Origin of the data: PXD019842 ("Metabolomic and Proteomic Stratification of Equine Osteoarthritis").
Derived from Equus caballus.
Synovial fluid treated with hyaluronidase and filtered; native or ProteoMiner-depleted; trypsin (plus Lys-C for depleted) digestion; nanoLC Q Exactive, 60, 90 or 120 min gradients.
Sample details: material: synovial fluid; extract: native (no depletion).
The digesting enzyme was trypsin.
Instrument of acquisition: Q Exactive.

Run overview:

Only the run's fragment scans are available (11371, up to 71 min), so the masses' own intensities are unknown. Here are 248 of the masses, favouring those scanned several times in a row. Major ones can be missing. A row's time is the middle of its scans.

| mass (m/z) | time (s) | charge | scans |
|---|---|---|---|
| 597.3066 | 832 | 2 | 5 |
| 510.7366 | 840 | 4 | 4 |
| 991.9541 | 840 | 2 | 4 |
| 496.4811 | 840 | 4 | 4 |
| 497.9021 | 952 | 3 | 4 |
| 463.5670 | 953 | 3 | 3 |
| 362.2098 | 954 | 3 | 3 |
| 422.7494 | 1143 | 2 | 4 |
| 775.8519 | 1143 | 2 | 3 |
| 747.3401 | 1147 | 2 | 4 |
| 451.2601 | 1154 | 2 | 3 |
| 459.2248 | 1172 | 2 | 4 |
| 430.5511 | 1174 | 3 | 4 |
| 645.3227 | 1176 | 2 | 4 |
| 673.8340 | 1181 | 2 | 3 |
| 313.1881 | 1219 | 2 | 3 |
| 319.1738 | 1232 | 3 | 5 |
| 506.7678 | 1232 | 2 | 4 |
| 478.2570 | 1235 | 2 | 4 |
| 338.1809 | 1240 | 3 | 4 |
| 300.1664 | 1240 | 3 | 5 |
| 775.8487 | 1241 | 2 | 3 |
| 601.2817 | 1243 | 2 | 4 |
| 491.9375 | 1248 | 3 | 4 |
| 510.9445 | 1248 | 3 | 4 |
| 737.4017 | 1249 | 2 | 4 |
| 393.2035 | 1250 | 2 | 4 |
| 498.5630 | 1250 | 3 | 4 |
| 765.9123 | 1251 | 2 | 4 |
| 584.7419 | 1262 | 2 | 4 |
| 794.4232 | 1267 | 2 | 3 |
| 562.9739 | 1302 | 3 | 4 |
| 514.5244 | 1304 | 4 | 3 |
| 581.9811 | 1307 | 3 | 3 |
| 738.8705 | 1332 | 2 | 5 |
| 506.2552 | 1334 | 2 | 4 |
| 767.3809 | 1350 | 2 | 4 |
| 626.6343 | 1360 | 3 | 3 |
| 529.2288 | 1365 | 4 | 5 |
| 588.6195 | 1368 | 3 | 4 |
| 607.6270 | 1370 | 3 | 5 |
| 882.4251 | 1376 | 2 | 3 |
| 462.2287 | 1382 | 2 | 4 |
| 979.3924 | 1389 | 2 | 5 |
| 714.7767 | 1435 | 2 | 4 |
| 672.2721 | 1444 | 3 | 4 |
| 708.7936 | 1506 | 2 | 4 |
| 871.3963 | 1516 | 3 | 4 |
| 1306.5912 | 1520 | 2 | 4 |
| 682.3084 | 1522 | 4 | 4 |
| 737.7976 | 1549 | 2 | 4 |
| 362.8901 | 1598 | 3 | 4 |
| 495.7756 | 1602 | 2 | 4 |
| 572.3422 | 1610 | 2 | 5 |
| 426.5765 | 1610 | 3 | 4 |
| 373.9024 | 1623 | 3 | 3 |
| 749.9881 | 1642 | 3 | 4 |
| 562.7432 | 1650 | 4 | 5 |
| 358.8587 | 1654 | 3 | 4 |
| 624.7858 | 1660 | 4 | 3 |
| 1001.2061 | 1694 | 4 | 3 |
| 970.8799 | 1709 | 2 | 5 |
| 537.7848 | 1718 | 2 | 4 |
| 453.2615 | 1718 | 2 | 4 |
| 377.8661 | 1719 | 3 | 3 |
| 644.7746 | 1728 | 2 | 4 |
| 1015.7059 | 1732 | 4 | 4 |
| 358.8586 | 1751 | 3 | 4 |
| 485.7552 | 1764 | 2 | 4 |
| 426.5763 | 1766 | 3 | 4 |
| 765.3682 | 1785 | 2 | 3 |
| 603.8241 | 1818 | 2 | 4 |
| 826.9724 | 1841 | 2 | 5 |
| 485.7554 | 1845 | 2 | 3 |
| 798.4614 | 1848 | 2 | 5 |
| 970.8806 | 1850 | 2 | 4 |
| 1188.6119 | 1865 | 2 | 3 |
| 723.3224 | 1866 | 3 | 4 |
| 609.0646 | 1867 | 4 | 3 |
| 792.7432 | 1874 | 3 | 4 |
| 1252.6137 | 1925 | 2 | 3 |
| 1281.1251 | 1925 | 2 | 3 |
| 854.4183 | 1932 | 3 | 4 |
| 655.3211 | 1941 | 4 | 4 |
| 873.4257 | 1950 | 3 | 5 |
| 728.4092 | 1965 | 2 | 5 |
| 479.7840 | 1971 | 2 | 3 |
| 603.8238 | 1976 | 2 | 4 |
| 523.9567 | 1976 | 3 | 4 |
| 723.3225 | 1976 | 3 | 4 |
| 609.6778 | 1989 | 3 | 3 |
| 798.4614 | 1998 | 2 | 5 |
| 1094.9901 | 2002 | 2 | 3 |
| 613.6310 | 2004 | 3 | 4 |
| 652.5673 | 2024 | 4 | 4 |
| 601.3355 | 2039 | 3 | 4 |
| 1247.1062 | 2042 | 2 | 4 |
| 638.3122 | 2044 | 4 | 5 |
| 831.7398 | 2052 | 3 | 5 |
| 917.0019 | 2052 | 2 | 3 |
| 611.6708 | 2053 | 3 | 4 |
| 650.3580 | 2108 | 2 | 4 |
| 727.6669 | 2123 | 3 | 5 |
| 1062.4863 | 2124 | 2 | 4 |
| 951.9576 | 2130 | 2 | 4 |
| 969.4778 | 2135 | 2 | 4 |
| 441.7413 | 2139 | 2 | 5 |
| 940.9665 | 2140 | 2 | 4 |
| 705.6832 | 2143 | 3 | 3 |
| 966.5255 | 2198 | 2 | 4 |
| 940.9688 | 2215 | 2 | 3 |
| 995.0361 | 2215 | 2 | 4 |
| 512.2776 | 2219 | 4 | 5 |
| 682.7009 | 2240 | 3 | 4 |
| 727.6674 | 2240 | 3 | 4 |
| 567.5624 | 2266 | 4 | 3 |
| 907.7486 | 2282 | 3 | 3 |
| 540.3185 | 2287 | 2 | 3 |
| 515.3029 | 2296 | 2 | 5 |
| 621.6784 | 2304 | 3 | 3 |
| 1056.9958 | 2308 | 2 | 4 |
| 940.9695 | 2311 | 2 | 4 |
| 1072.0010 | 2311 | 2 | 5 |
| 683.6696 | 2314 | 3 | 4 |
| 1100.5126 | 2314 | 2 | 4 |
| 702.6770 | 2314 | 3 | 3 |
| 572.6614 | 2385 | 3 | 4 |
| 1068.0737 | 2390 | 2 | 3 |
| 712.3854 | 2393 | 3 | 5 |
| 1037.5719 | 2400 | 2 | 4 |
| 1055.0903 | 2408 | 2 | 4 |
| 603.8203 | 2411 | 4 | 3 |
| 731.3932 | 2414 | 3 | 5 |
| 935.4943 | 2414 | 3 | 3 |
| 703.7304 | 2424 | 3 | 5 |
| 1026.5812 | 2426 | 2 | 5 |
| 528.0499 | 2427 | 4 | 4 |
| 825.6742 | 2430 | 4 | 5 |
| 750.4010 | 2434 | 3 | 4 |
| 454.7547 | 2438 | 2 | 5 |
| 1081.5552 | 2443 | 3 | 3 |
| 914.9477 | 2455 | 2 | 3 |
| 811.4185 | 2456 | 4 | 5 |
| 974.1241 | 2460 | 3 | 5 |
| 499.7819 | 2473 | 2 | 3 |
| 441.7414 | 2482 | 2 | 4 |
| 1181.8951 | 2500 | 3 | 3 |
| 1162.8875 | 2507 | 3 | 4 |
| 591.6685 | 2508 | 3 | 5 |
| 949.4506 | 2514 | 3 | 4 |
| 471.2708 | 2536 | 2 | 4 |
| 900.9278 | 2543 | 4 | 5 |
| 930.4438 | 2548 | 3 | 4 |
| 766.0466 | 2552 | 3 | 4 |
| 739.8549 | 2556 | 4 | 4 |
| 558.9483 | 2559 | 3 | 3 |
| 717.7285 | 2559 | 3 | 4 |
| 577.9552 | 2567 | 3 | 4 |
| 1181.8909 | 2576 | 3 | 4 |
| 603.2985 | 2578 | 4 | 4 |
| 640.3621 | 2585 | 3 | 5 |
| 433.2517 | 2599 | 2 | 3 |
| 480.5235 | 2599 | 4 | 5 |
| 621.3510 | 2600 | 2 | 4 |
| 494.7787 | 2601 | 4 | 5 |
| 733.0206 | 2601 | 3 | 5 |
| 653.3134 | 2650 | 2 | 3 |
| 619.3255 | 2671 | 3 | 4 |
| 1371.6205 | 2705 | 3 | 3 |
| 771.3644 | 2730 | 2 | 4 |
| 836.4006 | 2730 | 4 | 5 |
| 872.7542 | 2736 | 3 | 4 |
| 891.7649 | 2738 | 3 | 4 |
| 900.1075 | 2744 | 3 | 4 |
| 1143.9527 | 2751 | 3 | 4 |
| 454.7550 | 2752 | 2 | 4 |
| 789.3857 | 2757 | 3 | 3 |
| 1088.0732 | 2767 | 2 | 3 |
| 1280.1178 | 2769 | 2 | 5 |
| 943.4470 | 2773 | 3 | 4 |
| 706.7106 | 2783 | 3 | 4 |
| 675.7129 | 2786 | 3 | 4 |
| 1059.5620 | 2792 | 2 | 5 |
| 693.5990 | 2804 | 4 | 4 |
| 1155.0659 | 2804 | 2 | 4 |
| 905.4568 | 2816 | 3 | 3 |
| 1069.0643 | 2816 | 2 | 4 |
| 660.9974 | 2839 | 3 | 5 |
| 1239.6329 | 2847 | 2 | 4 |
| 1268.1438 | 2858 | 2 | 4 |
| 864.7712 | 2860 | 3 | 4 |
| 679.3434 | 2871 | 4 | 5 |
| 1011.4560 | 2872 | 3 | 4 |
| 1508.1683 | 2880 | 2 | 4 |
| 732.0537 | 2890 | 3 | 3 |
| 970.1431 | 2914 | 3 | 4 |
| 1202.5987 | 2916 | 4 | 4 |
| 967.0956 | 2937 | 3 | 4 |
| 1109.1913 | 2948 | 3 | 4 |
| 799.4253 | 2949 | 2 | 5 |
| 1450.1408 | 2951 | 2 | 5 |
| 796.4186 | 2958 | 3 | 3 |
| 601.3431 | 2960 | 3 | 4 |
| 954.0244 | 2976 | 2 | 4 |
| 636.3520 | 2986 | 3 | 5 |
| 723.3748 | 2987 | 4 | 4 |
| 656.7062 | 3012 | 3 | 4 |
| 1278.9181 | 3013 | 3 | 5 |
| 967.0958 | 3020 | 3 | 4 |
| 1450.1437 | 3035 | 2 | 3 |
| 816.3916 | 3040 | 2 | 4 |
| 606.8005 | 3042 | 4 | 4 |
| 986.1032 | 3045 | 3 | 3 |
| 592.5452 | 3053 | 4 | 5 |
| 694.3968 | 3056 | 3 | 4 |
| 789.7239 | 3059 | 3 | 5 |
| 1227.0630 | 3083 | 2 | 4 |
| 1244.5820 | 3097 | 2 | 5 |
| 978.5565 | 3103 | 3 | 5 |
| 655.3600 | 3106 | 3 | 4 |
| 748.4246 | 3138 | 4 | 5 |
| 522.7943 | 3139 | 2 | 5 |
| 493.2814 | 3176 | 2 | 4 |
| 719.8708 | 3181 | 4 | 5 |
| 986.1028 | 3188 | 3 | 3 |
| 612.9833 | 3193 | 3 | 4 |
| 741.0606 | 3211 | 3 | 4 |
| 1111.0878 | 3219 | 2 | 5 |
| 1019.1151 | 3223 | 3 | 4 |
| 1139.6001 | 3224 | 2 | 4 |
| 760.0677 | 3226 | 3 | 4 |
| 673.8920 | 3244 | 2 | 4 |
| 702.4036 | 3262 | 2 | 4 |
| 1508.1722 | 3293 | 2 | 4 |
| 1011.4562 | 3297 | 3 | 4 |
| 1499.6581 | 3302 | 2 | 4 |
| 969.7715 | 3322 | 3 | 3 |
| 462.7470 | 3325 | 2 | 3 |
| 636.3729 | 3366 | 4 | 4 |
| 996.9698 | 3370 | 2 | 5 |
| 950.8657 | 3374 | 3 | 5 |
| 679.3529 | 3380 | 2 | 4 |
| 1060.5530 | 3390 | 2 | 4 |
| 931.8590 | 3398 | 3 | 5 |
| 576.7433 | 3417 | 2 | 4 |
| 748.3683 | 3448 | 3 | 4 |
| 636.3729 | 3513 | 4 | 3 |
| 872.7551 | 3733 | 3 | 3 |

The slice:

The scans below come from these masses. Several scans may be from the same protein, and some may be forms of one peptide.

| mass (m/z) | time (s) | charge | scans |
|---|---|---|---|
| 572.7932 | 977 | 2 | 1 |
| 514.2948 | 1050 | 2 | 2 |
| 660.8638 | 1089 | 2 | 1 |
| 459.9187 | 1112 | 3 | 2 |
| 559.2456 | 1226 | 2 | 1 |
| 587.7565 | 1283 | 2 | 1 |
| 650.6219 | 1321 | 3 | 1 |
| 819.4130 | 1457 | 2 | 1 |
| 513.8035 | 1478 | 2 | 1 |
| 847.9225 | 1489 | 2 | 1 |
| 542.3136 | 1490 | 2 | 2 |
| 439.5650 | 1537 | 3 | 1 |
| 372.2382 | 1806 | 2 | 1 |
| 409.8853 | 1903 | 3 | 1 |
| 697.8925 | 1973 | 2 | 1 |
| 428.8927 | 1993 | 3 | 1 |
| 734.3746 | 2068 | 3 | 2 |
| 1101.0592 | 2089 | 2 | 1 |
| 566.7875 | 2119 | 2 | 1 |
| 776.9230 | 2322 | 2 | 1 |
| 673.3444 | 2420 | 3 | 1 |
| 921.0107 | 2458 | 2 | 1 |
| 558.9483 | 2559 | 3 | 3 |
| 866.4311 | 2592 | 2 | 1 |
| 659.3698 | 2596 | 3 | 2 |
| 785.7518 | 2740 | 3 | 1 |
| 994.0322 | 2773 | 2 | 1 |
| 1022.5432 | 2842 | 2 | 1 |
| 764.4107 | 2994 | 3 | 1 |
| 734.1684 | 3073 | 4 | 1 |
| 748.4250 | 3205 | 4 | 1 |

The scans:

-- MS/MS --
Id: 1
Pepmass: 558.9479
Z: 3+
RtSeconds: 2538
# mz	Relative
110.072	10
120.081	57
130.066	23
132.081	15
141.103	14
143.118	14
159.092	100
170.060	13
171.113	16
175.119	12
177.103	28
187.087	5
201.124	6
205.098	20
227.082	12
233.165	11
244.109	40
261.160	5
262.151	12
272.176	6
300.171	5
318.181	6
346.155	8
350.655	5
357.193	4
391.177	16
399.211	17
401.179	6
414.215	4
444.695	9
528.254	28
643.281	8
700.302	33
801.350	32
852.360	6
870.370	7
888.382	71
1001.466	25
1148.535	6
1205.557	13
Assignments:
- 159.092: immonium W
- 888.382: y8
- 120.081: immonium F
- 244.109: internal WG
- 700.302: y6
- 801.350: y7
- 528.254: y4
- 177.103: internal GF-CO
- 1001.466: y9
- 205.098: internal GF
- 399.211: y3
- 171.113: b2
- 391.177: internal WGF
- 143.118: a2
- 1205.557: y11
- 262.151: y2
- 175.119: y1
- 233.165: internal FL-CO
- 110.072: immonium H
- 444.695: y8++
- 643.281: y5
- 870.370: y8-H2O
- 272.176: internal IW-CO
- 201.124: internal LS
- 401.179: y7++
- 318.181: internal GFL
- 1148.535: y10
- 300.171: internal IW
- 350.655: y6++
- 261.160: internal FL
- 357.193: internal GIW
- 414.215: internal GIWG
Matches: {"LGIWGFLSTGDEHSR": "very strong"}
Source protein: Carboxylic ester hydrolase (LOC100050685, A0A9L0SFT5)

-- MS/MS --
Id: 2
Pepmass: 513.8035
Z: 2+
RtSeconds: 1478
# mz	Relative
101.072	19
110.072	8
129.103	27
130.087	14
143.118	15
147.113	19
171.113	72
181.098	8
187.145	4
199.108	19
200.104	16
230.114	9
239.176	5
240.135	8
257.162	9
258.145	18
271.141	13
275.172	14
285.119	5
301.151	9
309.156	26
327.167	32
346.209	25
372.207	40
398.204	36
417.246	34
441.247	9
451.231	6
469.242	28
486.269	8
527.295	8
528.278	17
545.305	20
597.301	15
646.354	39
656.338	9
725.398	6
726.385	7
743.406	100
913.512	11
Assignments:
- 743.406: y7
- 171.113: b2
- 372.207: y7++
- 646.354: y6
- 398.204: internal PTQA
- 417.246: y4
- 327.167: internal PTQ
- 469.242: internal PTQAA
- 129.103: y1-H2O
- 309.156: internal PTQ-H2O
- 346.209: y3
- 545.305: y5
- 101.072: immonium Q
- 199.108: internal PT
- 147.113: y1
- 258.145: y2-NH3
- 528.278: y5-NH3
- 200.104: internal QA
- 143.118: a2
- 597.301: internal PTQAAQ
- 275.172: y2
- 130.087: y1-NH3
- 271.141: internal QAA
- 913.512: y9
- 257.162: y2-H2O
- 301.151: internal TQA
- 230.114: internal TQ
- 181.098: internal PT-H2O
- 726.385: y7-NH3
- 725.398: y7-H2O
Matches: {"IGIPTQAAQK": "very strong"}
Source protein: Carboxylic ester hydrolase (LOC100050685, A0A9L0SFT5)

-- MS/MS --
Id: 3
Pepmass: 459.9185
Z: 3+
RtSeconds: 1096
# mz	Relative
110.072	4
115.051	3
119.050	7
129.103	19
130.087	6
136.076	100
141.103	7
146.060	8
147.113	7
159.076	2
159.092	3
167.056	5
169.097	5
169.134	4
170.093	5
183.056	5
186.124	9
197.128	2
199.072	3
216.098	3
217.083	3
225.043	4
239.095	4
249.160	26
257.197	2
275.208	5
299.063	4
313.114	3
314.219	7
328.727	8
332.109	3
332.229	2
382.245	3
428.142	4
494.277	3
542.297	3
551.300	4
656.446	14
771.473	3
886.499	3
Assignments:
- 136.076: immonium Y
- 249.160: a2
- 129.103: y1-H2O
- 656.446: y5
- 328.727: y5++
- 147.113: y1
- 314.219: internal K(+57.02)K
- 130.087: y1-NH3
- 275.208: y2
- 551.300: y10++
- 169.134: internal PV-CO
- 115.051: internal GG
- 216.098: internal GGT
- 217.083: internal TD
- 494.277: y8++
- 199.072: internal TD-H2O
- 542.297: y10-H2O++
- 382.245: internal PVK(+57.02)
- 886.499: y7
- 332.109: internal TDD
- 771.473: y6
- 159.076: internal GT
- 257.197: y2-H2O
- 197.128: internal PV
Matches: {"YLGGTDDPVK(+57.02)KK": "weak", "YLGGTDDPVKK(+57.02)K": "very weak"}
Localization is not certain.
Source protein: Carboxylic ester hydrolase (LOC100050685, A0A9L0SFT5) (or a close relative), if the peptide is right

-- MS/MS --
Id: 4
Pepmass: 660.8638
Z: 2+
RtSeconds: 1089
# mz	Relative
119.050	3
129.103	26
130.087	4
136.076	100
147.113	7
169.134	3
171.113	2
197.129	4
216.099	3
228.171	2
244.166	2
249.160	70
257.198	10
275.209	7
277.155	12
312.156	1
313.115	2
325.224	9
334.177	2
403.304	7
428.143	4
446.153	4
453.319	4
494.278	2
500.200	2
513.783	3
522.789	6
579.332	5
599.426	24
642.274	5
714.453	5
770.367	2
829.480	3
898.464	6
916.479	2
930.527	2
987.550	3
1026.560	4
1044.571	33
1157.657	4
Assignments:
- 136.076: immonium Y
- 249.160: a2
- 1044.571: y10
- 129.103: y1-H2O
- 599.426: y5
- 277.155: b2
- 257.198: y2-H2O
- 325.224: internal PVK
- 403.304: y3
- 147.113: y1
- 275.209: y2
- 522.789: y10++
- 714.453: y6
- 579.332: y11++
- 130.087: y1-NH3
- 453.319: internal PVKK
- 197.129: internal PV
- 1157.657: y11
- 1026.560: y10-H2O
- 987.550: y9
- 513.783: y10-H2O++
- 169.134: internal PV-CO
- 829.480: y7
- 216.099: internal GGT
- 334.177: b3
- 494.278: y9++
- 171.113: internal LG
- 930.527: y8
- 228.171: internal VK
- 312.156: internal DPV
Matches: {"YLGGTDDPVKKK": "very strong"}
Source protein: Carboxylic ester hydrolase (LOC100050685, A0A9L0SFT5) (or a close relative)

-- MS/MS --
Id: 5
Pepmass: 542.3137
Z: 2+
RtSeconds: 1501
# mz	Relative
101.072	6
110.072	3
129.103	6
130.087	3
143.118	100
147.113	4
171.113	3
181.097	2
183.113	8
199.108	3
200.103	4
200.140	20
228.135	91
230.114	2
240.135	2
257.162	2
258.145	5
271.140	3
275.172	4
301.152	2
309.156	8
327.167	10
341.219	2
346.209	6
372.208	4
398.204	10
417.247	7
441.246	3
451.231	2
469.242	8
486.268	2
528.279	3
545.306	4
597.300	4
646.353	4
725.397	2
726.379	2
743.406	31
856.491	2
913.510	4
Compared with scan 2, the neutral mass is about 57.02 Da heavier. Recurring here: that scan's y2, y3, y4, y5, y6, y7, y7++ and y9. Shifted by that mass: scan 2's b2 to 228.135.
Assignments:
- 143.118: a1
- 228.135: b2
- 743.406: y7
- 200.140: a2
- 327.167: internal PTQ
- 398.204: internal PTQA
- 309.156: internal PTQ-H2O
- 469.242: internal PTQAA
- 417.247: y4
- 346.209: y3
- 129.103: y1-H2O
- 101.072: immonium Q
- 258.145: y2-NH3
- 372.208: y7++
- 646.353: y6
- 200.103: internal QA
- 545.306: y5
- 275.172: y2
- 913.510: y9
- 147.113: y1
- 597.300: internal PTQAAQ
- 171.113: b1
- 199.108: internal PT
- 271.140: internal QAA
- 528.279: y5-NH3
- 130.087: y1-NH3
- 230.114: internal TQ
- 181.097: internal PT-H2O
- 257.162: y2-H2O
- 856.491: y8
- 301.152: internal TQA
- 341.219: b3
- 726.379: y7-NH3
- 725.397: y7-H2O
Matches: {"(+57.02)-IGIPTQAAQK": "strong"}
Source protein: Carboxylic ester hydrolase (LOC100050685, A0A9L0SFT5)

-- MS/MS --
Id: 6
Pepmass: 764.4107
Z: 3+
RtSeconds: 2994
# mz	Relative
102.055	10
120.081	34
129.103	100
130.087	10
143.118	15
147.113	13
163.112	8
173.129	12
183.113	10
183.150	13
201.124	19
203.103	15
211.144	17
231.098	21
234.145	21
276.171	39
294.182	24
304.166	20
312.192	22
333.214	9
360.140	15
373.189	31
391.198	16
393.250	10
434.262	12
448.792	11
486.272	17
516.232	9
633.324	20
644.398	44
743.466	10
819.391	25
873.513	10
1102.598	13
Assignments:
- 129.103: a1
- 644.398: y6
- 276.171: a2
- 120.081: immonium F
- 373.189: b3-H2O
- 819.391: b7
- 294.182: internal PLT-H2O
- 312.192: internal PLT
- 234.145: y2
- 231.098: internal TE
- 304.166: b2
- 633.324: b5
- 201.124: internal SL
- 486.272: b4-H2O
- 211.144: internal PL
- 391.198: b3
- 203.103: internal TE-CO
- 360.140: internal TEE
- 147.113: y1
- 1102.598: y10
- 183.150: internal PL-CO
- 434.262: y4
- 173.129: internal SL-CO
- 743.466: y7
- 102.055: immonium E
- 130.087: y1-NH3
- 183.113: internal SL-H2O
- 333.214: y3
Matches: {"(+57.02)-VFSLEADLSGITEEVPLTVSK": "moderate"}
Source protein: Serpin domain-containing protein (A0A9L0RRV2), if the peptide is right

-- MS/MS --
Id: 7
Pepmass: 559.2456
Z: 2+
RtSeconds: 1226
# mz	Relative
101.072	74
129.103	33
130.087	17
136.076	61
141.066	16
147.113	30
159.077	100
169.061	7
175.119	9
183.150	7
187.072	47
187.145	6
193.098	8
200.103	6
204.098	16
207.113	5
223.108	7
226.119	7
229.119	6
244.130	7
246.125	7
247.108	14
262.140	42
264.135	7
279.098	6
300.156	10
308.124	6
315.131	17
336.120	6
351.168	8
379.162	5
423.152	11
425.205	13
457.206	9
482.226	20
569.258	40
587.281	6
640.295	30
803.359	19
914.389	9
Assignments:
- 159.077: a2
- 101.072: immonium Q
- 136.076: immonium Y
- 187.072: b2
- 262.140: y2
- 569.258: y5
- 129.103: y1-H2O
- 640.295: y6
- 147.113: y1
- 482.226: y4
- 803.359: y7
- 315.131: b3
- 130.087: y1-NH3
- 425.205: y3
- 423.152: internal SGYD
- 914.389: y8-NH3
- 457.206: y8-H2O++
- 169.061: b2-H2O
- 244.130: y2-H2O
- 308.124: internal SGY
- 279.098: internal YD
- 336.120: internal GYD
- 200.103: internal AQ
- 379.162: internal YASG
Matches: {"DAQYASGYDK": "very strong"}
Source protein: Complement factor B (CFB, A0A3Q2IDD2)

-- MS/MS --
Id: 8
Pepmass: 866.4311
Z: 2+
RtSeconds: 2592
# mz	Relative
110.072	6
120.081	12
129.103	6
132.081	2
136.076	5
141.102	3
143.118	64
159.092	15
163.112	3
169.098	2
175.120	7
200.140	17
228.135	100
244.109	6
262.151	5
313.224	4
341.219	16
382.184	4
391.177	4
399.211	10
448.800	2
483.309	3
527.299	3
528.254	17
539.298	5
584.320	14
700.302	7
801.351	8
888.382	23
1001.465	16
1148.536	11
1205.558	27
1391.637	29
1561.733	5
Compared with scan 1, this peptide measures about 57.03 Da heavier. Recurring here: scan 1's y3, y4, y6, y7, y8, y9, y10 and y11. Moved by the same mass: scan 1's b2 to 228.135.
Assignments:
- 228.135: b2
- 143.118: a1
- 1391.637: y12
- 1205.558: y11
- 888.382: y8
- 200.140: a2
- 528.254: y4
- 1001.465: y9
- 341.219: b3
- 159.092: immonium W
- 584.320: b5
- 120.081: immonium F
- 1148.536: y10
- 399.211: y3
- 801.351: y7
- 175.120: y1
- 700.302: y6
- 110.072: immonium H
- 244.109: internal WG
- 262.151: y2
- 1561.733: y14
- 391.177: internal WGF
- 313.224: a3
- 382.184: y3-NH3
- 527.299: b4
Matches: {"(+57.02)-LGIWGFLSTGDEHSR": "strong"}
Source protein: Carboxylic ester hydrolase (LOC100050685, A0A9L0SFT5)

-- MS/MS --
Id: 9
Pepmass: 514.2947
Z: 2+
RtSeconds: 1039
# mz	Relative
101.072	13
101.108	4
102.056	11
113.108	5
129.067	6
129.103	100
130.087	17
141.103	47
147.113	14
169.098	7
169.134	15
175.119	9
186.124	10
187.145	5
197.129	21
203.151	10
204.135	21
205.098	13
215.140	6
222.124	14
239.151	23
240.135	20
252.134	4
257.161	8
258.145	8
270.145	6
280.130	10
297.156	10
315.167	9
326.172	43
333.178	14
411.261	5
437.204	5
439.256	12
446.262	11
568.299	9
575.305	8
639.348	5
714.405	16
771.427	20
Assignments:
- 129.103: y1-H2O
- 326.172: internal PVE
- 239.151: b2-H2O
- 240.135: b2-NH3
- 771.427: y6
- 130.087: y1-NH3
- 147.113: y1
- 333.178: y2
- 101.072: immonium Q
- 439.256: internal PVEI
- 446.262: y3
- 102.056: immonium E
- 315.167: y2-H2O
- 257.161: b2
- 575.305: y4
- 101.108: a1
Matches: {"KQPVEIE(+57.02)K": "moderate"}
Source protein: Haptoglobin (LOC100067869, F6XWM5), if the peptide is right

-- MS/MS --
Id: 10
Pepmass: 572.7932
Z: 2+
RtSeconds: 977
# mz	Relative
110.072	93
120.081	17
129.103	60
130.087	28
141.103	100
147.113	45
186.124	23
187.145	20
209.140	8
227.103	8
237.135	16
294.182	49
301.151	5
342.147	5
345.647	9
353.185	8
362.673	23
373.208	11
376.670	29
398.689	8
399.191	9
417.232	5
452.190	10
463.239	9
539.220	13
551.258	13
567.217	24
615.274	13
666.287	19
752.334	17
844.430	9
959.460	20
Assignments:
- 110.072: immonium H
- 129.103: y1-H2O
- 294.182: y2
- 147.113: y1
- 376.670: b6++
- 130.087: y1-NH3
- 186.124: b1
- 959.460: y8
- 120.081: immonium F
- 752.334: b6
- 237.135: internal HV
- 615.274: b5
- 452.190: internal GEQH
- 844.430: y7
- 209.140: internal HV-CO
- 301.151: b2
Matches: {"(+57.02)-KDGEQHVFK": "weak", "K(+57.02)DGEQHVFK": "very weak"}
Localization is not certain.
Source protein: Complement factor B (CFB, A0A3Q2IDD2)

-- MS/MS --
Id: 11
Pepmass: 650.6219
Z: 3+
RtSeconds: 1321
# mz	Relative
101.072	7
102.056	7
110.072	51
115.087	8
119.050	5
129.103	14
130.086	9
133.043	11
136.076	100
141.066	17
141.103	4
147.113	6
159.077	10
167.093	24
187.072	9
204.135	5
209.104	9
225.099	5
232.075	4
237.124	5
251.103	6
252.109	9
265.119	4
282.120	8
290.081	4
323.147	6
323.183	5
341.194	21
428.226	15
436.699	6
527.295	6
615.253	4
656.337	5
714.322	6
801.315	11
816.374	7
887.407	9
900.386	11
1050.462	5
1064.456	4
Assignments:
- 136.076: immonium Y
- 110.072: immonium H
- 341.194: y2
- 428.226: y3
- 129.103: y1-H2O
- 133.043: immonium C(cam)
- 900.386: b8
- 801.315: b7
- 159.077: a2
- 209.104: internal AH
- 252.109: internal HN
- 130.086: y1-NH3
- 887.407: y7
- 187.072: b2
- 282.120: internal SH(+57.02)
- 816.374: y6
- 102.056: immonium E
- 323.147: internal AHN
- 147.113: y1
- 527.295: y4
- 656.337: y5
- 1050.462: y8
- 323.183: y2-H2O
- 290.081: internal C(+57.02)E
- 232.075: internal AC(+57.02)
Matches: {"ADYEAHNVYAC(+57.02)EVSH(+57.02)K": "moderate"}
Source protein: Ig-like domain-containing protein (A0A3Q2LJM7), if the peptide is right

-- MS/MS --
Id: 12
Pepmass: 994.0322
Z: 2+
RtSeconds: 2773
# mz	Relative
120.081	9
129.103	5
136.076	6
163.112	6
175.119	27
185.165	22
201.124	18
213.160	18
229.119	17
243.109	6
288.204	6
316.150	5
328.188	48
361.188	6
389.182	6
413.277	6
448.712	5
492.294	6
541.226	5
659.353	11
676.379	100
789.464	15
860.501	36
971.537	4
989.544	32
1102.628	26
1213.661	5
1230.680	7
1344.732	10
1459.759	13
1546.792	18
Assignments:
- 676.379: y6
- 328.188: b3
- 860.501: y8
- 989.544: y9
- 175.119: y1
- 1102.628: y10
- 185.165: a2
- 213.160: b2
- 201.124: internal LS
- 1546.792: y14
- 229.119: internal LD
- 789.464: y7
- 1459.759: y13
- 659.353: y6-NH3
- 1344.732: y12
- 120.081: immonium F
- 1230.680: y11
- 492.294: y4
- 243.109: internal NQ
- 288.204: y2
- 389.182: internal PSGF
- 1213.661: y11-NH3
- 316.150: internal DLS
- 971.537: y9-H2O
Matches: {"VLDLSDNQLEALPSGFLR": "very strong"}
Source protein: Leucine rich alpha-2-glycoprotein 1 (LRG1, A0A9L0T558)

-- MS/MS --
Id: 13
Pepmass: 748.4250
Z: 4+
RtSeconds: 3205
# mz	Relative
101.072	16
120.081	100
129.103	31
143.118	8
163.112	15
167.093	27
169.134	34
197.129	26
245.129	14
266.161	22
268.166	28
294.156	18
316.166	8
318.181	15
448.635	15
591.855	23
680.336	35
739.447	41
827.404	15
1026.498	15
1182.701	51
Assignments:
- 120.081: immonium F
- 1182.701: y11
- 739.447: y7
- 680.336: b6
- 169.134: internal PV-CO
- 268.166: internal PVA
- 167.093: a1
- 197.129: internal PV
- 591.855: y11++
- 266.161: a2
- 294.156: b2
- 101.072: immonium Q
- 827.404: b7
- 318.181: internal AVF
- 1026.498: b9
- 245.129: internal PF
- 316.166: internal PFA
Matches: {"(+57.02)-HVSLEGFAQPVAVFLGVPFAKPPLGSLR": "very weak", "H(+57.02)VSLEGFAQPVAVFLGVPFAKPPLGSLR": "very weak"}
Localization is not certain.
Source protein: a variant or close relative of Carboxylic ester hydrolase (LOC100050685, A0A9L0SFT5), if the peptide is right

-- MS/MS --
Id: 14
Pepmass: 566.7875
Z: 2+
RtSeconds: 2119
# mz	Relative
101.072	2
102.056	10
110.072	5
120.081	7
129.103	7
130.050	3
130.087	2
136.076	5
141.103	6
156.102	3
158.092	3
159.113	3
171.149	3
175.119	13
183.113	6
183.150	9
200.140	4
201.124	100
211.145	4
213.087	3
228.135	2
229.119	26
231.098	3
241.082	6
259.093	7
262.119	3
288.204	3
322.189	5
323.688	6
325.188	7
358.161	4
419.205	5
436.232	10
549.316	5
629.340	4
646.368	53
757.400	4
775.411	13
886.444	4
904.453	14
Assignments:
- 201.124: a2
- 646.368: y5
- 229.119: b2
- 904.453: y7
- 775.411: y6
- 175.119: y1
- 102.056: immonium E
- 436.232: y3
- 183.150: internal PI-CO
- 120.081: immonium F
- 259.093: internal EE
- 325.188: internal PIN
- 241.082: internal EE-H2O
- 323.688: y5++
- 549.316: y4
- 419.205: y3-NH3
- 322.189: y2
- 358.161: b3
- 629.340: y5-NH3
- 886.444: y7-H2O
- 211.145: internal PI
- 757.400: y6-H2O
- 200.140: internal IN-CO
- 231.098: internal EE-CO
- 262.119: internal NF
- 158.092: y1-NH3
- 228.135: internal IN
Matches: {"DLEEPINFR": "very strong"}
Source protein: Interleukin-1 receptor accessory protein (IL1RAP, F7AWQ9)

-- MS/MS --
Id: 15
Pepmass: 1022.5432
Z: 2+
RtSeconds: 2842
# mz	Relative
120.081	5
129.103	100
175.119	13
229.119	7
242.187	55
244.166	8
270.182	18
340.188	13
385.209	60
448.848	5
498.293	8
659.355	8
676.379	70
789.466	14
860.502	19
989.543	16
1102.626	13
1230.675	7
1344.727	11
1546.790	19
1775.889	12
Against scan 12, this peptide measures about 57.02 Da heavier. Recurring here: scan 12's y6, y7, y8, y9, y10, y11, y12 and y14. Shifted by that mass: scan 12's b2 to 270.182, b3 to 385.209.
Assignments:
- 129.103: a1
- 676.379: y6
- 385.209: b3
- 242.187: a2
- 1546.790: y14
- 860.502: y8
- 270.182: b2
- 989.543: y9
- 789.466: y7
- 175.119: y1
- 1102.626: y10
- 1344.727: y12
- 498.293: b4
- 659.355: y6-NH3
- 229.119: internal LD
- 1230.675: y11
- 120.081: immonium F
Matches: {"(+57.02)-VLDLSDNQLEALPSGFLR": "moderate"}
Source protein: Leucine rich alpha-2-glycoprotein 1 (LRG1, A0A9L0T558), if the peptide is right

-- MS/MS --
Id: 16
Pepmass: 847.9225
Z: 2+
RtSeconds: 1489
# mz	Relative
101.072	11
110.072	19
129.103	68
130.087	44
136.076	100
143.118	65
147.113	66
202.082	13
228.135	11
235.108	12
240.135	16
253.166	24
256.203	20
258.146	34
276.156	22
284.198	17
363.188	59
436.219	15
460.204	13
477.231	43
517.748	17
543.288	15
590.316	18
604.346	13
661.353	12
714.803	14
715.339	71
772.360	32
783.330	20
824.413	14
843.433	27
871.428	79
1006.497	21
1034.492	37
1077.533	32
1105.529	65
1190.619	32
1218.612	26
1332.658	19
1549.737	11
Assignments:
- 136.076: immonium Y
- 871.428: b8
- 715.339: b6
- 129.103: y1-H2O
- 147.113: y1
- 1105.529: b10
- 363.188: y3
- 130.087: y1-NH3
- 477.231: y4
- 1034.492: b9
- 258.146: y2-H2O
- 1077.533: a10
- 1190.619: a11
- 772.360: b7
- 843.433: a8
- 1218.612: b11
- 253.166: b2-NH3
- 276.156: y2
- 1006.497: a9
- 1332.658: b12
- 590.316: y5
- 517.748: b9++
- 543.288: b4
- 436.219: b8++
- 824.413: y7
- 202.082: internal NS
- 460.204: y4-NH3
- 235.108: internal YA
- 661.353: y6
- 228.135: internal LN
Matches: {"LRSE(+57.02)GDGVYALNSEK": "weak", "(+57.02)-LRSEGDGVYALNSEK": "very weak", "LRSEGD(+57.02)GVYALNSEK": "very weak"}
Localization is not certain.
Source protein: Haptoglobin (LOC100067869, F6XWM5), if the peptide is right

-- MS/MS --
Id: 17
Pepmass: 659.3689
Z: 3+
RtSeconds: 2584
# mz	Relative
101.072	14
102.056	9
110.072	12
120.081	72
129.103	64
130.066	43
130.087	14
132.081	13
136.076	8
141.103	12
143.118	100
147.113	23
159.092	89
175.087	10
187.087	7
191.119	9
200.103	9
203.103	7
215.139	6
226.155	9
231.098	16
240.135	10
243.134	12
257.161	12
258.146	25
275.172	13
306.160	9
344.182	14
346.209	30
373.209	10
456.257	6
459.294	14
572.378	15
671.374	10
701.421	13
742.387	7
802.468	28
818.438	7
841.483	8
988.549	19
Assignments:
- 143.118: a1
- 159.092: immonium W
- 120.081: immonium F
- 129.103: y1-H2O
- 346.209: y3
- 802.468: y7
- 258.146: y2-NH3
- 147.113: y1
- 988.549: b8
- 231.098: internal TE
- 572.378: y5
- 344.182: internal TEL
- 130.087: y1-NH3
- 101.072: immonium Q
- 459.294: y4
- 701.421: y6
- 275.172: y2
- 257.161: y2-H2O
- 243.134: internal EL
- 141.103: b2-H2O++
- 671.374: b5
- 102.056: immonium E
- 200.103: internal AQ
- 841.483: b7
- 203.103: internal TE-CO
- 215.139: internal EL-CO
Matches: {"(+57.02)-LKDKEVAFWTELLAQK": "weak", "LK(+57.02)DKEVAFWTELLAQK": "very weak", "LKDK(+57.02)EVAFWTELLAQK": "very weak", "LKDKE(+57.02)VAFWTELLAQK": "very weak"}
Localization is not certain.
Source protein: Carboxylic ester hydrolase (LOC100050685, A0A9L0SFT5), if the peptide is right

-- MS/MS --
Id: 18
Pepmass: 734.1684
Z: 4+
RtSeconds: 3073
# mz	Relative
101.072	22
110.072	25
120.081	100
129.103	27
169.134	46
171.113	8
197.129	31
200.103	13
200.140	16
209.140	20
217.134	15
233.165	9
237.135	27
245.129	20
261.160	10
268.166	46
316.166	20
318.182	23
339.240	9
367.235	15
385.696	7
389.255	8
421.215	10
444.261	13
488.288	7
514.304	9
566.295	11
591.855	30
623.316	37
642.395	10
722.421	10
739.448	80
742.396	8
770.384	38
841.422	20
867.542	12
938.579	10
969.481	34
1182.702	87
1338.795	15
Assignments:
- 120.081: immonium F
- 1182.702: y11
- 739.448: y7
- 268.166: internal PVA
- 169.134: internal PV-CO
- 770.384: b7
- 623.316: b6
- 969.481: b9
- 197.129: internal PV
- 591.855: y11++
- 237.135: b2
- 110.072: immonium H
- 318.182: internal AVF
- 101.072: immonium Q
- 209.140: a2
- 316.166: internal PFA
- 245.129: internal PF
- 841.422: b8
- 200.140: internal AK
- 217.134: internal PF-CO
- 1338.795: y13
- 367.235: internal PVAV
- 444.261: internal PFAK
- 200.103: internal AQ
- 867.542: y8
- 566.295: b5
- 421.215: b8++
- 938.579: y9
- 261.160: internal FL
- 722.421: y7-NH3
- 642.395: y6
- 233.165: internal FL-CO
- 514.304: internal PVAVF
- 171.113: internal VA
- 385.696: b7++
Matches: {"HVSLEGFAQPVAVFLGVPFAKPPLGSLR": "strong"}
Source protein: a variant or close relative of Carboxylic ester hydrolase (LOC100050685, A0A9L0SFT5)

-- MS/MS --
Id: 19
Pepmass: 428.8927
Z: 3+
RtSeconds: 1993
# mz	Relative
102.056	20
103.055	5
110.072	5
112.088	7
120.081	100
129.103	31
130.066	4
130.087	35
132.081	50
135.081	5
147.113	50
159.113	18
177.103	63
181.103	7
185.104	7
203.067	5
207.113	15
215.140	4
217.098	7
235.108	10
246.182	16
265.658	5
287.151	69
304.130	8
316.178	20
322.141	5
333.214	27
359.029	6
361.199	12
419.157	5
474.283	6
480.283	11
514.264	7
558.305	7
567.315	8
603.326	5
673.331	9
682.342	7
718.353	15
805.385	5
Assignments:
- 120.081: immonium F
- 177.103: a1
- 147.113: y1
- 130.087: y1-NH3
- 129.103: y1-H2O
- 333.214: y3
- 102.056: immonium E
- 246.182: y2
- 207.113: internal SF-CO
- 718.353: b5
- 361.199: b2
- 480.283: y4
- 235.108: internal SF
- 304.130: internal SFS-H2O
- 567.315: y5
- 112.088: immonium R-NH3
- 514.264: internal RIED
- 181.103: b2++
- 682.342: y6
- 217.098: internal SF-H2O
- 474.283: b3
- 203.067: internal DS
- 805.385: b6
- 322.141: internal SFS
- 603.326: b4
Matches: {"(+57.02)-FRIEDSFSVK": "moderate"}
Source protein: Antithrombin-III (SERPINC1, A0A9L0S3J2), if the peptide is right

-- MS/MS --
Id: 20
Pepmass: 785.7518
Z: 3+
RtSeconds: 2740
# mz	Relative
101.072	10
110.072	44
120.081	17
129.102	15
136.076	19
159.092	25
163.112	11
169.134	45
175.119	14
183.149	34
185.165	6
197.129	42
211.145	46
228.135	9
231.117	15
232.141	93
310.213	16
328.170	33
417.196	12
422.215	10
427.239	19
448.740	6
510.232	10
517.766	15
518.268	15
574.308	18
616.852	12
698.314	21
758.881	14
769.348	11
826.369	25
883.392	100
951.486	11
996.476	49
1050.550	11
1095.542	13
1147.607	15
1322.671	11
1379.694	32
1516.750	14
Assignments:
- 883.392: y9
- 232.141: y2
- 996.476: y10
- 211.145: b2
- 169.134: internal PV-CO
- 110.072: immonium H
- 197.129: internal PV
- 183.149: a2
- 328.170: internal PVM
- 1379.694: y15
- 826.369: y8
- 159.092: immonium W
- 698.314: y6
- 136.076: immonium Y
- 427.239: internal PVMV
- 574.308: b11++
- 310.213: b3
- 231.117: internal VM
- 1147.607: b11
- 175.119: y1
- 758.881: y16++
- 1516.750: y16
- 1095.542: y11
- 417.196: internal MVW
- 769.348: y7
- 1322.671: y14
- 510.232: y4
- 228.135: internal GGL
Matches: {"LPVMVWIHGGGLVLGGASTYDGR": "very strong"}
Source protein: Carboxylic ester hydrolase (LOC100050685, A0A9L0SFT5)

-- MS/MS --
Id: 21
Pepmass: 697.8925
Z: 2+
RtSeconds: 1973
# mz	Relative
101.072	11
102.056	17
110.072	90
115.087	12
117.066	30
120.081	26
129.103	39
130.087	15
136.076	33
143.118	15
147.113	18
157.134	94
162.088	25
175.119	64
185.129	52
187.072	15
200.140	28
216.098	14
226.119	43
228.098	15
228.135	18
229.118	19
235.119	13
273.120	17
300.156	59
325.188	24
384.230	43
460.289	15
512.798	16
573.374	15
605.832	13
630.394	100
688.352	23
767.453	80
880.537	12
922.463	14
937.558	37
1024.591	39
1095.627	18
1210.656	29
Assignments:
- 630.394: y6
- 157.134: a2
- 110.072: immonium H
- 767.453: y7
- 175.119: y1
- 300.156: b3
- 185.129: b2
- 384.230: y7++
- 1024.591: y10
- 937.558: y9
- 1210.656: y12
- 229.118: internal LD
- 1095.627: y11
- 512.798: y10++
- 573.374: y5
- 187.072: internal DA
- 460.289: y4
- 216.098: internal ASG
- 605.832: y12++
- 880.537: y8
Matches: {"ALDASGLHGLTALR": "very strong"}
Source protein: Leucine rich alpha-2-glycoprotein 1 (LRG1, A0A9L0T558)

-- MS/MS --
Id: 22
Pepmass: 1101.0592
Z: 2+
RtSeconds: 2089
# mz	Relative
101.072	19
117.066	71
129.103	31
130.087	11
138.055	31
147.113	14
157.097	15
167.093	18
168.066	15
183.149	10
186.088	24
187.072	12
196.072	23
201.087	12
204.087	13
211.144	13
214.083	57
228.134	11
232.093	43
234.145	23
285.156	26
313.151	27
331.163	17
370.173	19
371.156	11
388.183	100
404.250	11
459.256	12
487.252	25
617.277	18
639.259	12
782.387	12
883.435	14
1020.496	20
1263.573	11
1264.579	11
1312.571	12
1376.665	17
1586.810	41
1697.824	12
Assignments:
- 388.183: b4
- 117.066: a1
- 214.083: b2-H2O
- 232.093: b2
- 1586.810: y14
- 129.103: y1-H2O
- 313.151: b3-H2O
- 285.156: internal GVQ
- 487.252: b5
- 234.145: y2
- 1020.496: y9
- 370.173: b4-H2O
- 101.072: immonium Q
- 331.163: b3
- 1376.665: y12
- 157.097: internal VG
- 147.113: y1
- 883.435: y8
- 211.144: internal PI
- 1697.824: y15-NH3
- 782.387: y7
- 459.256: a5
- 1264.579: y11 isotope
- 404.250: y4
- 1263.573: y11
- 130.087: y1-NH3
- 228.134: internal VQ
- 183.149: internal PI-CO
Matches: {"(+57.02)-SSVGVQPILNEHTFC(+57.02)AGLSK": "moderate"}
Source protein: Haptoglobin (LOC100067869, F6XWM5), if the peptide is right

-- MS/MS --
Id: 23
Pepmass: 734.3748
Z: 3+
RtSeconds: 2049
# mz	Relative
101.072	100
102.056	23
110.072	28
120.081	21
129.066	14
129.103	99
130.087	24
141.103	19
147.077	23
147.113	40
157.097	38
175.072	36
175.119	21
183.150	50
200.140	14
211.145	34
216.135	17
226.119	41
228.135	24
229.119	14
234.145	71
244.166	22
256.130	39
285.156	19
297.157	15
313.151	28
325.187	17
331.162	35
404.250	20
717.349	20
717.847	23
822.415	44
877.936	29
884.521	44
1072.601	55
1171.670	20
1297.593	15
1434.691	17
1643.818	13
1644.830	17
Assignments:
- 101.072: immonium Q
- 129.103: y1-H2O
- 234.145: y2
- 822.415: y14++
- 147.113: y1
- 256.130: b3-H2O
- 175.072: b2
- 331.162: b4
- 877.936: y15-NH3++
- 313.151: b4-H2O
- 110.072: immonium H
- 130.087: y1-NH3
- 102.056: immonium E
- 717.847: y12++ isotope
- 147.077: a2
- 120.081: immonium F
- 717.349: y12++
- 404.250: y4
- 285.156: internal GVQ
- 216.135: y2-H2O
- 325.187: internal VQP
- 1644.830: y14 isotope
- 1643.818: y14
Matches: {"SSVGVQPILNEH(+57.02)TFC(+57.02)AGLSK": "very weak", "SSVGVQPILNE(+57.02)HTFC(+57.02)AGLSK": "very weak"}
Localization is not certain.
Source protein: Haptoglobin (LOC100067869, F6XWM5), if the peptide is right

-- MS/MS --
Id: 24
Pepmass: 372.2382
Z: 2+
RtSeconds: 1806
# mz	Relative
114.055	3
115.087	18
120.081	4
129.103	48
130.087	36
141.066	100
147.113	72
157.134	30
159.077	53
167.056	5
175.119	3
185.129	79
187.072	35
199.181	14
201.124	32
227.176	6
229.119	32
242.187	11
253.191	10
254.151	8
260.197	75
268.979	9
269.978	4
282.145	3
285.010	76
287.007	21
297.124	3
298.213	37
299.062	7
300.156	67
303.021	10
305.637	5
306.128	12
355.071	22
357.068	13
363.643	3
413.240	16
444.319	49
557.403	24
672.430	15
Assignments:
- 185.129: internal IA
- 260.197: y2
- 147.113: y1
- 300.156: b3
- 159.077: a2
- 444.319: y4
- 129.103: y1-H2O
- 298.213: internal IAL
- 130.087: y1-NH3
- 187.072: b2
- 201.124: internal DI-CO
- 229.119: internal DI
- 157.134: internal IA-CO
- 557.403: y5
- 413.240: internal DIAL
- 672.430: y6
- 199.181: internal LL-CO
- 242.187: y2-H2O
- 227.176: internal LL
- 282.145: b3-H2O
Matches: {"ADIALLK": "very strong"}
Source protein: Plasminogen (PLG, A0A9L0SQ87)

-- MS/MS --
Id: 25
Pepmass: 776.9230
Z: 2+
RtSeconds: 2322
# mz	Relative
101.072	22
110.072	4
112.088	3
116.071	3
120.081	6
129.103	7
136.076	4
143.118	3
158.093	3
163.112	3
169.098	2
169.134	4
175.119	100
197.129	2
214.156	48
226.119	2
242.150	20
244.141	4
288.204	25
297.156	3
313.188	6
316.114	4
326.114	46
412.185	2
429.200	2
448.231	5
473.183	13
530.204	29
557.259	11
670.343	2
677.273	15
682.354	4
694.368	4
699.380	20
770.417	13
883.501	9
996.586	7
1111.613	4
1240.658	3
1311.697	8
Assignments:
- 175.119: y1
- 214.156: a2
- 288.204: y2
- 101.072: a1
- 242.150: b2
- 699.380: y6
- 770.417: y7
- 557.259: b5
- 883.501: y8
- 1311.697: y12
- 996.586: y9
- 313.188: b3
- 1111.613: y10
- 316.114: internal AED
- 682.354: y6-NH3
- 112.088: immonium R-NH3
- 158.093: y1-NH3
- 1240.658: y11
- 297.156: internal APQ
- 670.343: b6
- 412.185: internal PQAD
- 226.119: internal PQ
- 429.200: internal LAED
- 169.098: internal AP
Matches: {"(+57.02)-ALAEDLLAPQADLR": "moderate"}
Source protein: Leucine rich alpha-2-glycoprotein 1 (LRG1, A0A9L0T558), if the peptide is right

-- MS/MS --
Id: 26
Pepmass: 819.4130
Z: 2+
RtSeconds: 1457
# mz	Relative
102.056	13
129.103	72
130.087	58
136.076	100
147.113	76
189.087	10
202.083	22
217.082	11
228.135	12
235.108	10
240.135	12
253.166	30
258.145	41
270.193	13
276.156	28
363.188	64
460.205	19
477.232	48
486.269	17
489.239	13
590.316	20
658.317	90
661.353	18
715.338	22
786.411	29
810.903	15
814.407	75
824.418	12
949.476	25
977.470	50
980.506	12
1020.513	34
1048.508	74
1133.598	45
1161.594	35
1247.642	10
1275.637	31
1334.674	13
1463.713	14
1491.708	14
Assignments:
- 136.076: immonium Y
- 658.317: b6
- 147.113: y1
- 814.407: b8
- 1048.508: b10
- 129.103: y1-H2O
- 363.188: y3
- 130.087: y1-NH3
- 977.470: b9
- 477.232: y4
- 1133.598: a11
- 258.145: y2-H2O
- 1161.594: b11
- 1020.513: a10
- 1275.637: b12
- 253.166: b2-NH3
- 786.411: a8
- 276.156: y2
- 949.476: a9
- 715.338: b7
- 202.083: internal NS
- 590.316: y5
- 460.205: y4-NH3
- 661.353: y6
- 486.269: b4
- 810.903: prec-NH3++
- 1463.713: a14
- 1491.708: b14
- 102.056: immonium E
- 489.239: b9++
- 270.193: b2
- 228.135: internal LN
- 824.418: y7
- 980.506: y9
- 217.082: internal SE
- 235.108: internal YA
- 1247.642: a12
- 189.087: internal SE-CO
Matches: {"LRSEGDGVYALNSEK": "very strong"}
Source protein: Haptoglobin (LOC100067869, F6XWM5)

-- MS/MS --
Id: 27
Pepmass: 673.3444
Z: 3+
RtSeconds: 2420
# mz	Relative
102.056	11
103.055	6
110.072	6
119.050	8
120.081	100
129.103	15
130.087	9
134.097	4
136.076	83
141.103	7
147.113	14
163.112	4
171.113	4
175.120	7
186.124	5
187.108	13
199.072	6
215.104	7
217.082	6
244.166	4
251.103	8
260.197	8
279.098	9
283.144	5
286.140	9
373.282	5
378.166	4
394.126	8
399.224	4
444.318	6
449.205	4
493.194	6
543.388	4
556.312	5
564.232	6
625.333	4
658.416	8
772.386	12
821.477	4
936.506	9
Assignments:
- 120.081: immonium F
- 136.076: immonium Y
- 129.103: y1-H2O
- 147.113: y1
- 187.108: internal DV-CO
- 772.386: b7
- 102.056: immonium E
- 936.506: y8
- 286.140: internal DVA
- 279.098: internal YD
- 130.087: y1-NH3
- 251.103: internal YD-CO
- 260.197: y2
- 394.126: internal DYD
- 658.416: y6
- 215.104: internal DV
- 444.318: y4
- 493.194: internal DYDV
- 199.072: internal SE-H2O
- 217.082: internal SE
- 556.312: b5
- 186.124: b1
- 373.282: y3
- 399.224: internal DVAL
- 543.388: y5
- 171.113: internal GI
- 821.477: y7
- 449.205: internal YDVA
- 625.333: b6-H2O
- 378.166: internal YDV
Matches: {"(+57.02)-KAEGISEFYDYDVALIK": "moderate", "K(+57.02)AEGISEFYDYDVALIK": "very weak"}
Localization is not certain.
Source protein: Complement factor B (CFB, A0A3Q2IDD2)

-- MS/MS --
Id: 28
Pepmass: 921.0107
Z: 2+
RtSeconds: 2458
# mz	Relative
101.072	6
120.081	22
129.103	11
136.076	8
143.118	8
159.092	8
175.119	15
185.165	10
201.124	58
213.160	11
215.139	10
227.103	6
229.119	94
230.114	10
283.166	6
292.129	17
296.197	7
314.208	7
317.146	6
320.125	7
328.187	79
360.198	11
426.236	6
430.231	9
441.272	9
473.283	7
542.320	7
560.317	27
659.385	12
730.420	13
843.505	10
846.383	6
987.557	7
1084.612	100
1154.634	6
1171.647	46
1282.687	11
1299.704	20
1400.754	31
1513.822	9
Assignments:
- 1084.612: y11
- 229.119: b2
- 328.187: b3
- 201.124: a2
- 1171.647: y12
- 1400.754: y14
- 560.317: y5
- 1299.704: y13
- 175.119: y1
- 730.420: y7
- 659.385: y6
- 1282.687: y13-NH3
- 360.198: y3
- 213.160: internal IV
- 215.139: internal LT
- 843.505: y8
- 230.114: internal TQ
- 185.165: internal IV-CO
- 441.272: b4
- 430.231: internal LTQS
- 296.197: internal VLT-H2O
- 314.208: internal VLT
- 473.283: y4
- 987.557: y10
- 542.320: b5
- 317.146: internal TQS
- 426.236: internal PGSLA
- 101.072: immonium Q
Matches: {"DIVLTQSPGSLAVSLGQR": "moderate"}

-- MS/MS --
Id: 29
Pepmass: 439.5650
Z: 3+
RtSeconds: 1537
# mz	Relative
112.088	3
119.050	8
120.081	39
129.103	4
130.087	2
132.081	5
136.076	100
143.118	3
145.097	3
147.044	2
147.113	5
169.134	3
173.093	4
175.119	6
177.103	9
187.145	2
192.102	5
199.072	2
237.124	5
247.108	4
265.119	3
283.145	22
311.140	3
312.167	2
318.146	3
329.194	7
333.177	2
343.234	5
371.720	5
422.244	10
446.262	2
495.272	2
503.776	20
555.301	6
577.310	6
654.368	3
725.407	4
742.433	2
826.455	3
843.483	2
Assignments:
- 136.076: immonium Y
- 120.081: immonium F
- 283.145: a2
- 503.776: y9++
- 422.244: y8++
- 329.194: y3
- 175.119: y1
- 577.310: y10++
- 555.301: y5-NH3
- 371.720: y7++
- 237.124: internal YT-CO
- 247.108: internal YT-H2O
- 173.093: internal TA
- 725.407: y7-NH3
- 311.140: b2
- 112.088: immonium R-NH3
- 654.368: y6-NH3
- 145.097: internal TA-CO
- 826.455: y8-NH3
- 265.119: internal YT
- 312.167: y3-NH3
- 843.483: y8
- 742.433: y7
Matches: {"YFYTAVSRPGR": "very strong"}
Source protein: Butyrophilin subfamily 1 member A1-like (LOC100059994, A0A5F5PI45)

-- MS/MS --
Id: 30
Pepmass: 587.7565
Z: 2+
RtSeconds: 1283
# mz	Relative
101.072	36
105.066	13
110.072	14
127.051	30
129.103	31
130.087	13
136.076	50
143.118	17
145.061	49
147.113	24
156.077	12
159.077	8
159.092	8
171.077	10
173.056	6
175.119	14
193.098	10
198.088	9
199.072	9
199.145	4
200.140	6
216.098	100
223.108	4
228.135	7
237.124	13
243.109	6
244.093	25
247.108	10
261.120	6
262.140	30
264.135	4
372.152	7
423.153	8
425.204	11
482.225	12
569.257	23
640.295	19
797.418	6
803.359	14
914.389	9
Compared with scan 7, this peptide measures about 57.02 Da heavier. Recurring here: that scan's y1, y2, y3, y4, y5, y6 and y7. Moved by the same mass: that scan's b2 to 244.093, b3 to 372.152.
Assignments:
- 216.098: a2
- 136.076: immonium Y
- 145.061: a1
- 101.072: immonium Q
- 129.103: y1-H2O
- 262.140: y2
- 244.093: b2
- 147.113: y1
- 569.257: y5
- 640.295: y6
- 803.359: y7
- 130.087: y1-NH3
- 482.225: y4
- 425.204: y3
- 914.389: y8-NH3
- 423.153: internal SGYD
- 159.077: internal AS
- 372.152: b3
- 173.056: b1
Matches: {"(+57.02)-DAQYASGYDK": "moderate", "D(+57.02)AQYASGYDK": "very weak"}
Localization is not certain.
Source protein: Complement factor B (CFB, A0A3Q2IDD2)

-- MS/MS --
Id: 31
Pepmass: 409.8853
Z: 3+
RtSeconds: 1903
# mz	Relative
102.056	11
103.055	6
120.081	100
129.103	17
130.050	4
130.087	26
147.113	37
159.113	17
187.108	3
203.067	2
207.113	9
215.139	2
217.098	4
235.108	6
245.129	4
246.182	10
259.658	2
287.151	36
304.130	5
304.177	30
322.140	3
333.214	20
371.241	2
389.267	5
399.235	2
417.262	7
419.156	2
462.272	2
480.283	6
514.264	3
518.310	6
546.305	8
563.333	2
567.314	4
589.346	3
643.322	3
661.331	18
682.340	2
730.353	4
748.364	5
Assignments:
- 120.081: immonium F
- 147.113: y1
- 287.151: b2-NH3
- 304.177: b2
- 130.087: y1-NH3
- 333.214: y3
- 661.331: b5
- 129.103: y1-H2O
- 159.113: internal SV-CO
- 102.056: immonium E
- 246.182: y2
- 207.113: internal SF-CO
- 546.305: b4
- 417.262: b3
- 480.283: y4
- 235.108: internal SF
- 518.310: a4
- 389.267: a3
- 304.130: internal SFS-H2O
- 748.364: b6
- 567.314: y5
- 730.353: b6-H2O
- 217.098: internal SF-H2O
- 514.264: internal RIED
- 643.322: b5-H2O
- 187.108: internal SV
- 322.140: internal SFS
- 682.340: y6
- 462.272: y4-H2O
- 399.235: internal RIE
- 203.067: internal DS
Matches: {"FRIEDSFSVK": "very strong"}
Source protein: Antithrombin-III (SERPINC1, A0A9L0S3J2)

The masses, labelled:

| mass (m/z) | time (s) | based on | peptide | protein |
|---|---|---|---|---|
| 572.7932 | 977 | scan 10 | (+57.02)-KDGEQHVFK (site uncertain) | CFB |
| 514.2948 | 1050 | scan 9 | KQPVEIE(+57.02)K (uncertain) | Haptoglobin (F6XWM5), if the peptide is right |
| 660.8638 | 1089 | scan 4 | YLGGTDDPVKKK | Carboxylic ester hydrolase (A0A9L0SFT5) (or a close relative) |
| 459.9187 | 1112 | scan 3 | YLGGTDDPVK(+57.02)KK (only a guess) | Carboxylic ester hydrolase (A0A9L0SFT5) (or a close relative), if the peptide is right |
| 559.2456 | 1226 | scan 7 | DAQYASGYDK | CFB |
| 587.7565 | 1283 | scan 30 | (+57.02)-DAQYASGYDK (site uncertain) | CFB |
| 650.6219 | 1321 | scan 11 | ADYEAHNVYAC(+57.02)EVSH(+57.02)K (uncertain) | Ig-like domain-containing protein (A0A3Q2LJM7), if the peptide is right |
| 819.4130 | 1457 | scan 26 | LRSEGDGVYALNSEK | Haptoglobin (F6XWM5) |
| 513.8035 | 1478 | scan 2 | IGIPTQAAQK | Carboxylic ester hydrolase (A0A9L0SFT5) |
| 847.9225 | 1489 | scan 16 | LRSE(+57.02)GDGVYALNSEK (only a guess) | Haptoglobin (F6XWM5), if the peptide is right |
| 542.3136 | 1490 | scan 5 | (+57.02)-IGIPTQAAQK | Carboxylic ester hydrolase (A0A9L0SFT5) |
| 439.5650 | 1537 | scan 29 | YFYTAVSRPGR | Butyrophilin subfamily 1 member A1-like (A0A5F5PI45) |
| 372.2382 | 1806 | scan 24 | ADIALLK | PLG |
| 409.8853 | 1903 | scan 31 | FRIEDSFSVK | SERPINC1 |
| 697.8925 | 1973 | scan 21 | ALDASGLHGLTALR | LRG1 |
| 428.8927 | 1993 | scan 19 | (+57.02)-FRIEDSFSVK (uncertain) | SERPINC1, if the peptide is right |
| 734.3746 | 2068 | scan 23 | SSVGVQPILNEH(+57.02)TFC(+57.02)AGLSK (only a guess) | Haptoglobin (F6XWM5), if the peptide is right |
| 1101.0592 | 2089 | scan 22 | (+57.02)-SSVGVQPILNEHTFC(+57.02)AGLSK (uncertain) | Haptoglobin (F6XWM5), if the peptide is right |
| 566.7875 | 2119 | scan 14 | DLEEPINFR | IL1RAP |
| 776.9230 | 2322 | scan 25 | (+57.02)-ALAEDLLAPQADLR (uncertain) | LRG1, if the peptide is right |
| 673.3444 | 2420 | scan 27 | (+57.02)-KAEGISEFYDYDVALIK (site uncertain) | CFB |
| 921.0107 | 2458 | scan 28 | DIVLTQSPGSLAVSLGQR (uncertain) | - |
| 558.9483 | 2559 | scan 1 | LGIWGFLSTGDEHSR | Carboxylic ester hydrolase (A0A9L0SFT5) |
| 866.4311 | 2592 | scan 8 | (+57.02)-LGIWGFLSTGDEHSR | Carboxylic ester hydrolase (A0A9L0SFT5) |
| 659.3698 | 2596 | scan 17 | (+57.02)-LKDKEVAFWTELLAQK (only a guess) | Carboxylic ester hydrolase (A0A9L0SFT5), if the peptide is right |
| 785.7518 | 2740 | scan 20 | LPVMVWIHGGGLVLGGASTYDGR | Carboxylic ester hydrolase (A0A9L0SFT5) |
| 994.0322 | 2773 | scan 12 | VLDLSDNQLEALPSGFLR | LRG1 |
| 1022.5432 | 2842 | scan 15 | (+57.02)-VLDLSDNQLEALPSGFLR (uncertain) | LRG1, if the peptide is right |
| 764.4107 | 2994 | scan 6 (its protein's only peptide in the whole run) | (+57.02)-VFSLEADLSGITEEVPLTVSK (uncertain) | Serpin domain-containing protein (A0A9L0RRV2), if the peptide is right (rests on one peptide) |
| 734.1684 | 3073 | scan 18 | HVSLEGFAQPVAVFLGVPFAKPPLGSLR | a variant or close relative of Carboxylic ester hydrolase (A0A9L0SFT5) |
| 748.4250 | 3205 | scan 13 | (+57.02)-HVSLEGFAQPVAVFLGVPFAKPPLGSLR (only a guess) | a variant or close relative of Carboxylic ester hydrolase (A0A9L0SFT5), if the peptide is right |

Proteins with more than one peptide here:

- Scans 1, 2, 4, 5, 8, 18 and 20: 5 peptides of Carboxylic ester hydrolase (LOC100050685, A0A9L0SFT5) or of its close relatives. Scans 3, 13 and 17 may belong here too.
- Scans 7, 10, 27 and 30: 3 peptides of Complement factor B (CFB, A0A3Q2IDD2). These scans cover residues 446-454, 565-581 and 663-672 of its 768 residues.
- Scans 12 and 21: 2 peptides of Leucine rich alpha-2-glycoprotein 1 (LRG1, A0A9L0T558). These scans cover residues 249-262 and 287-304 of its 442 residues. Scans 15 and 25 may belong here too.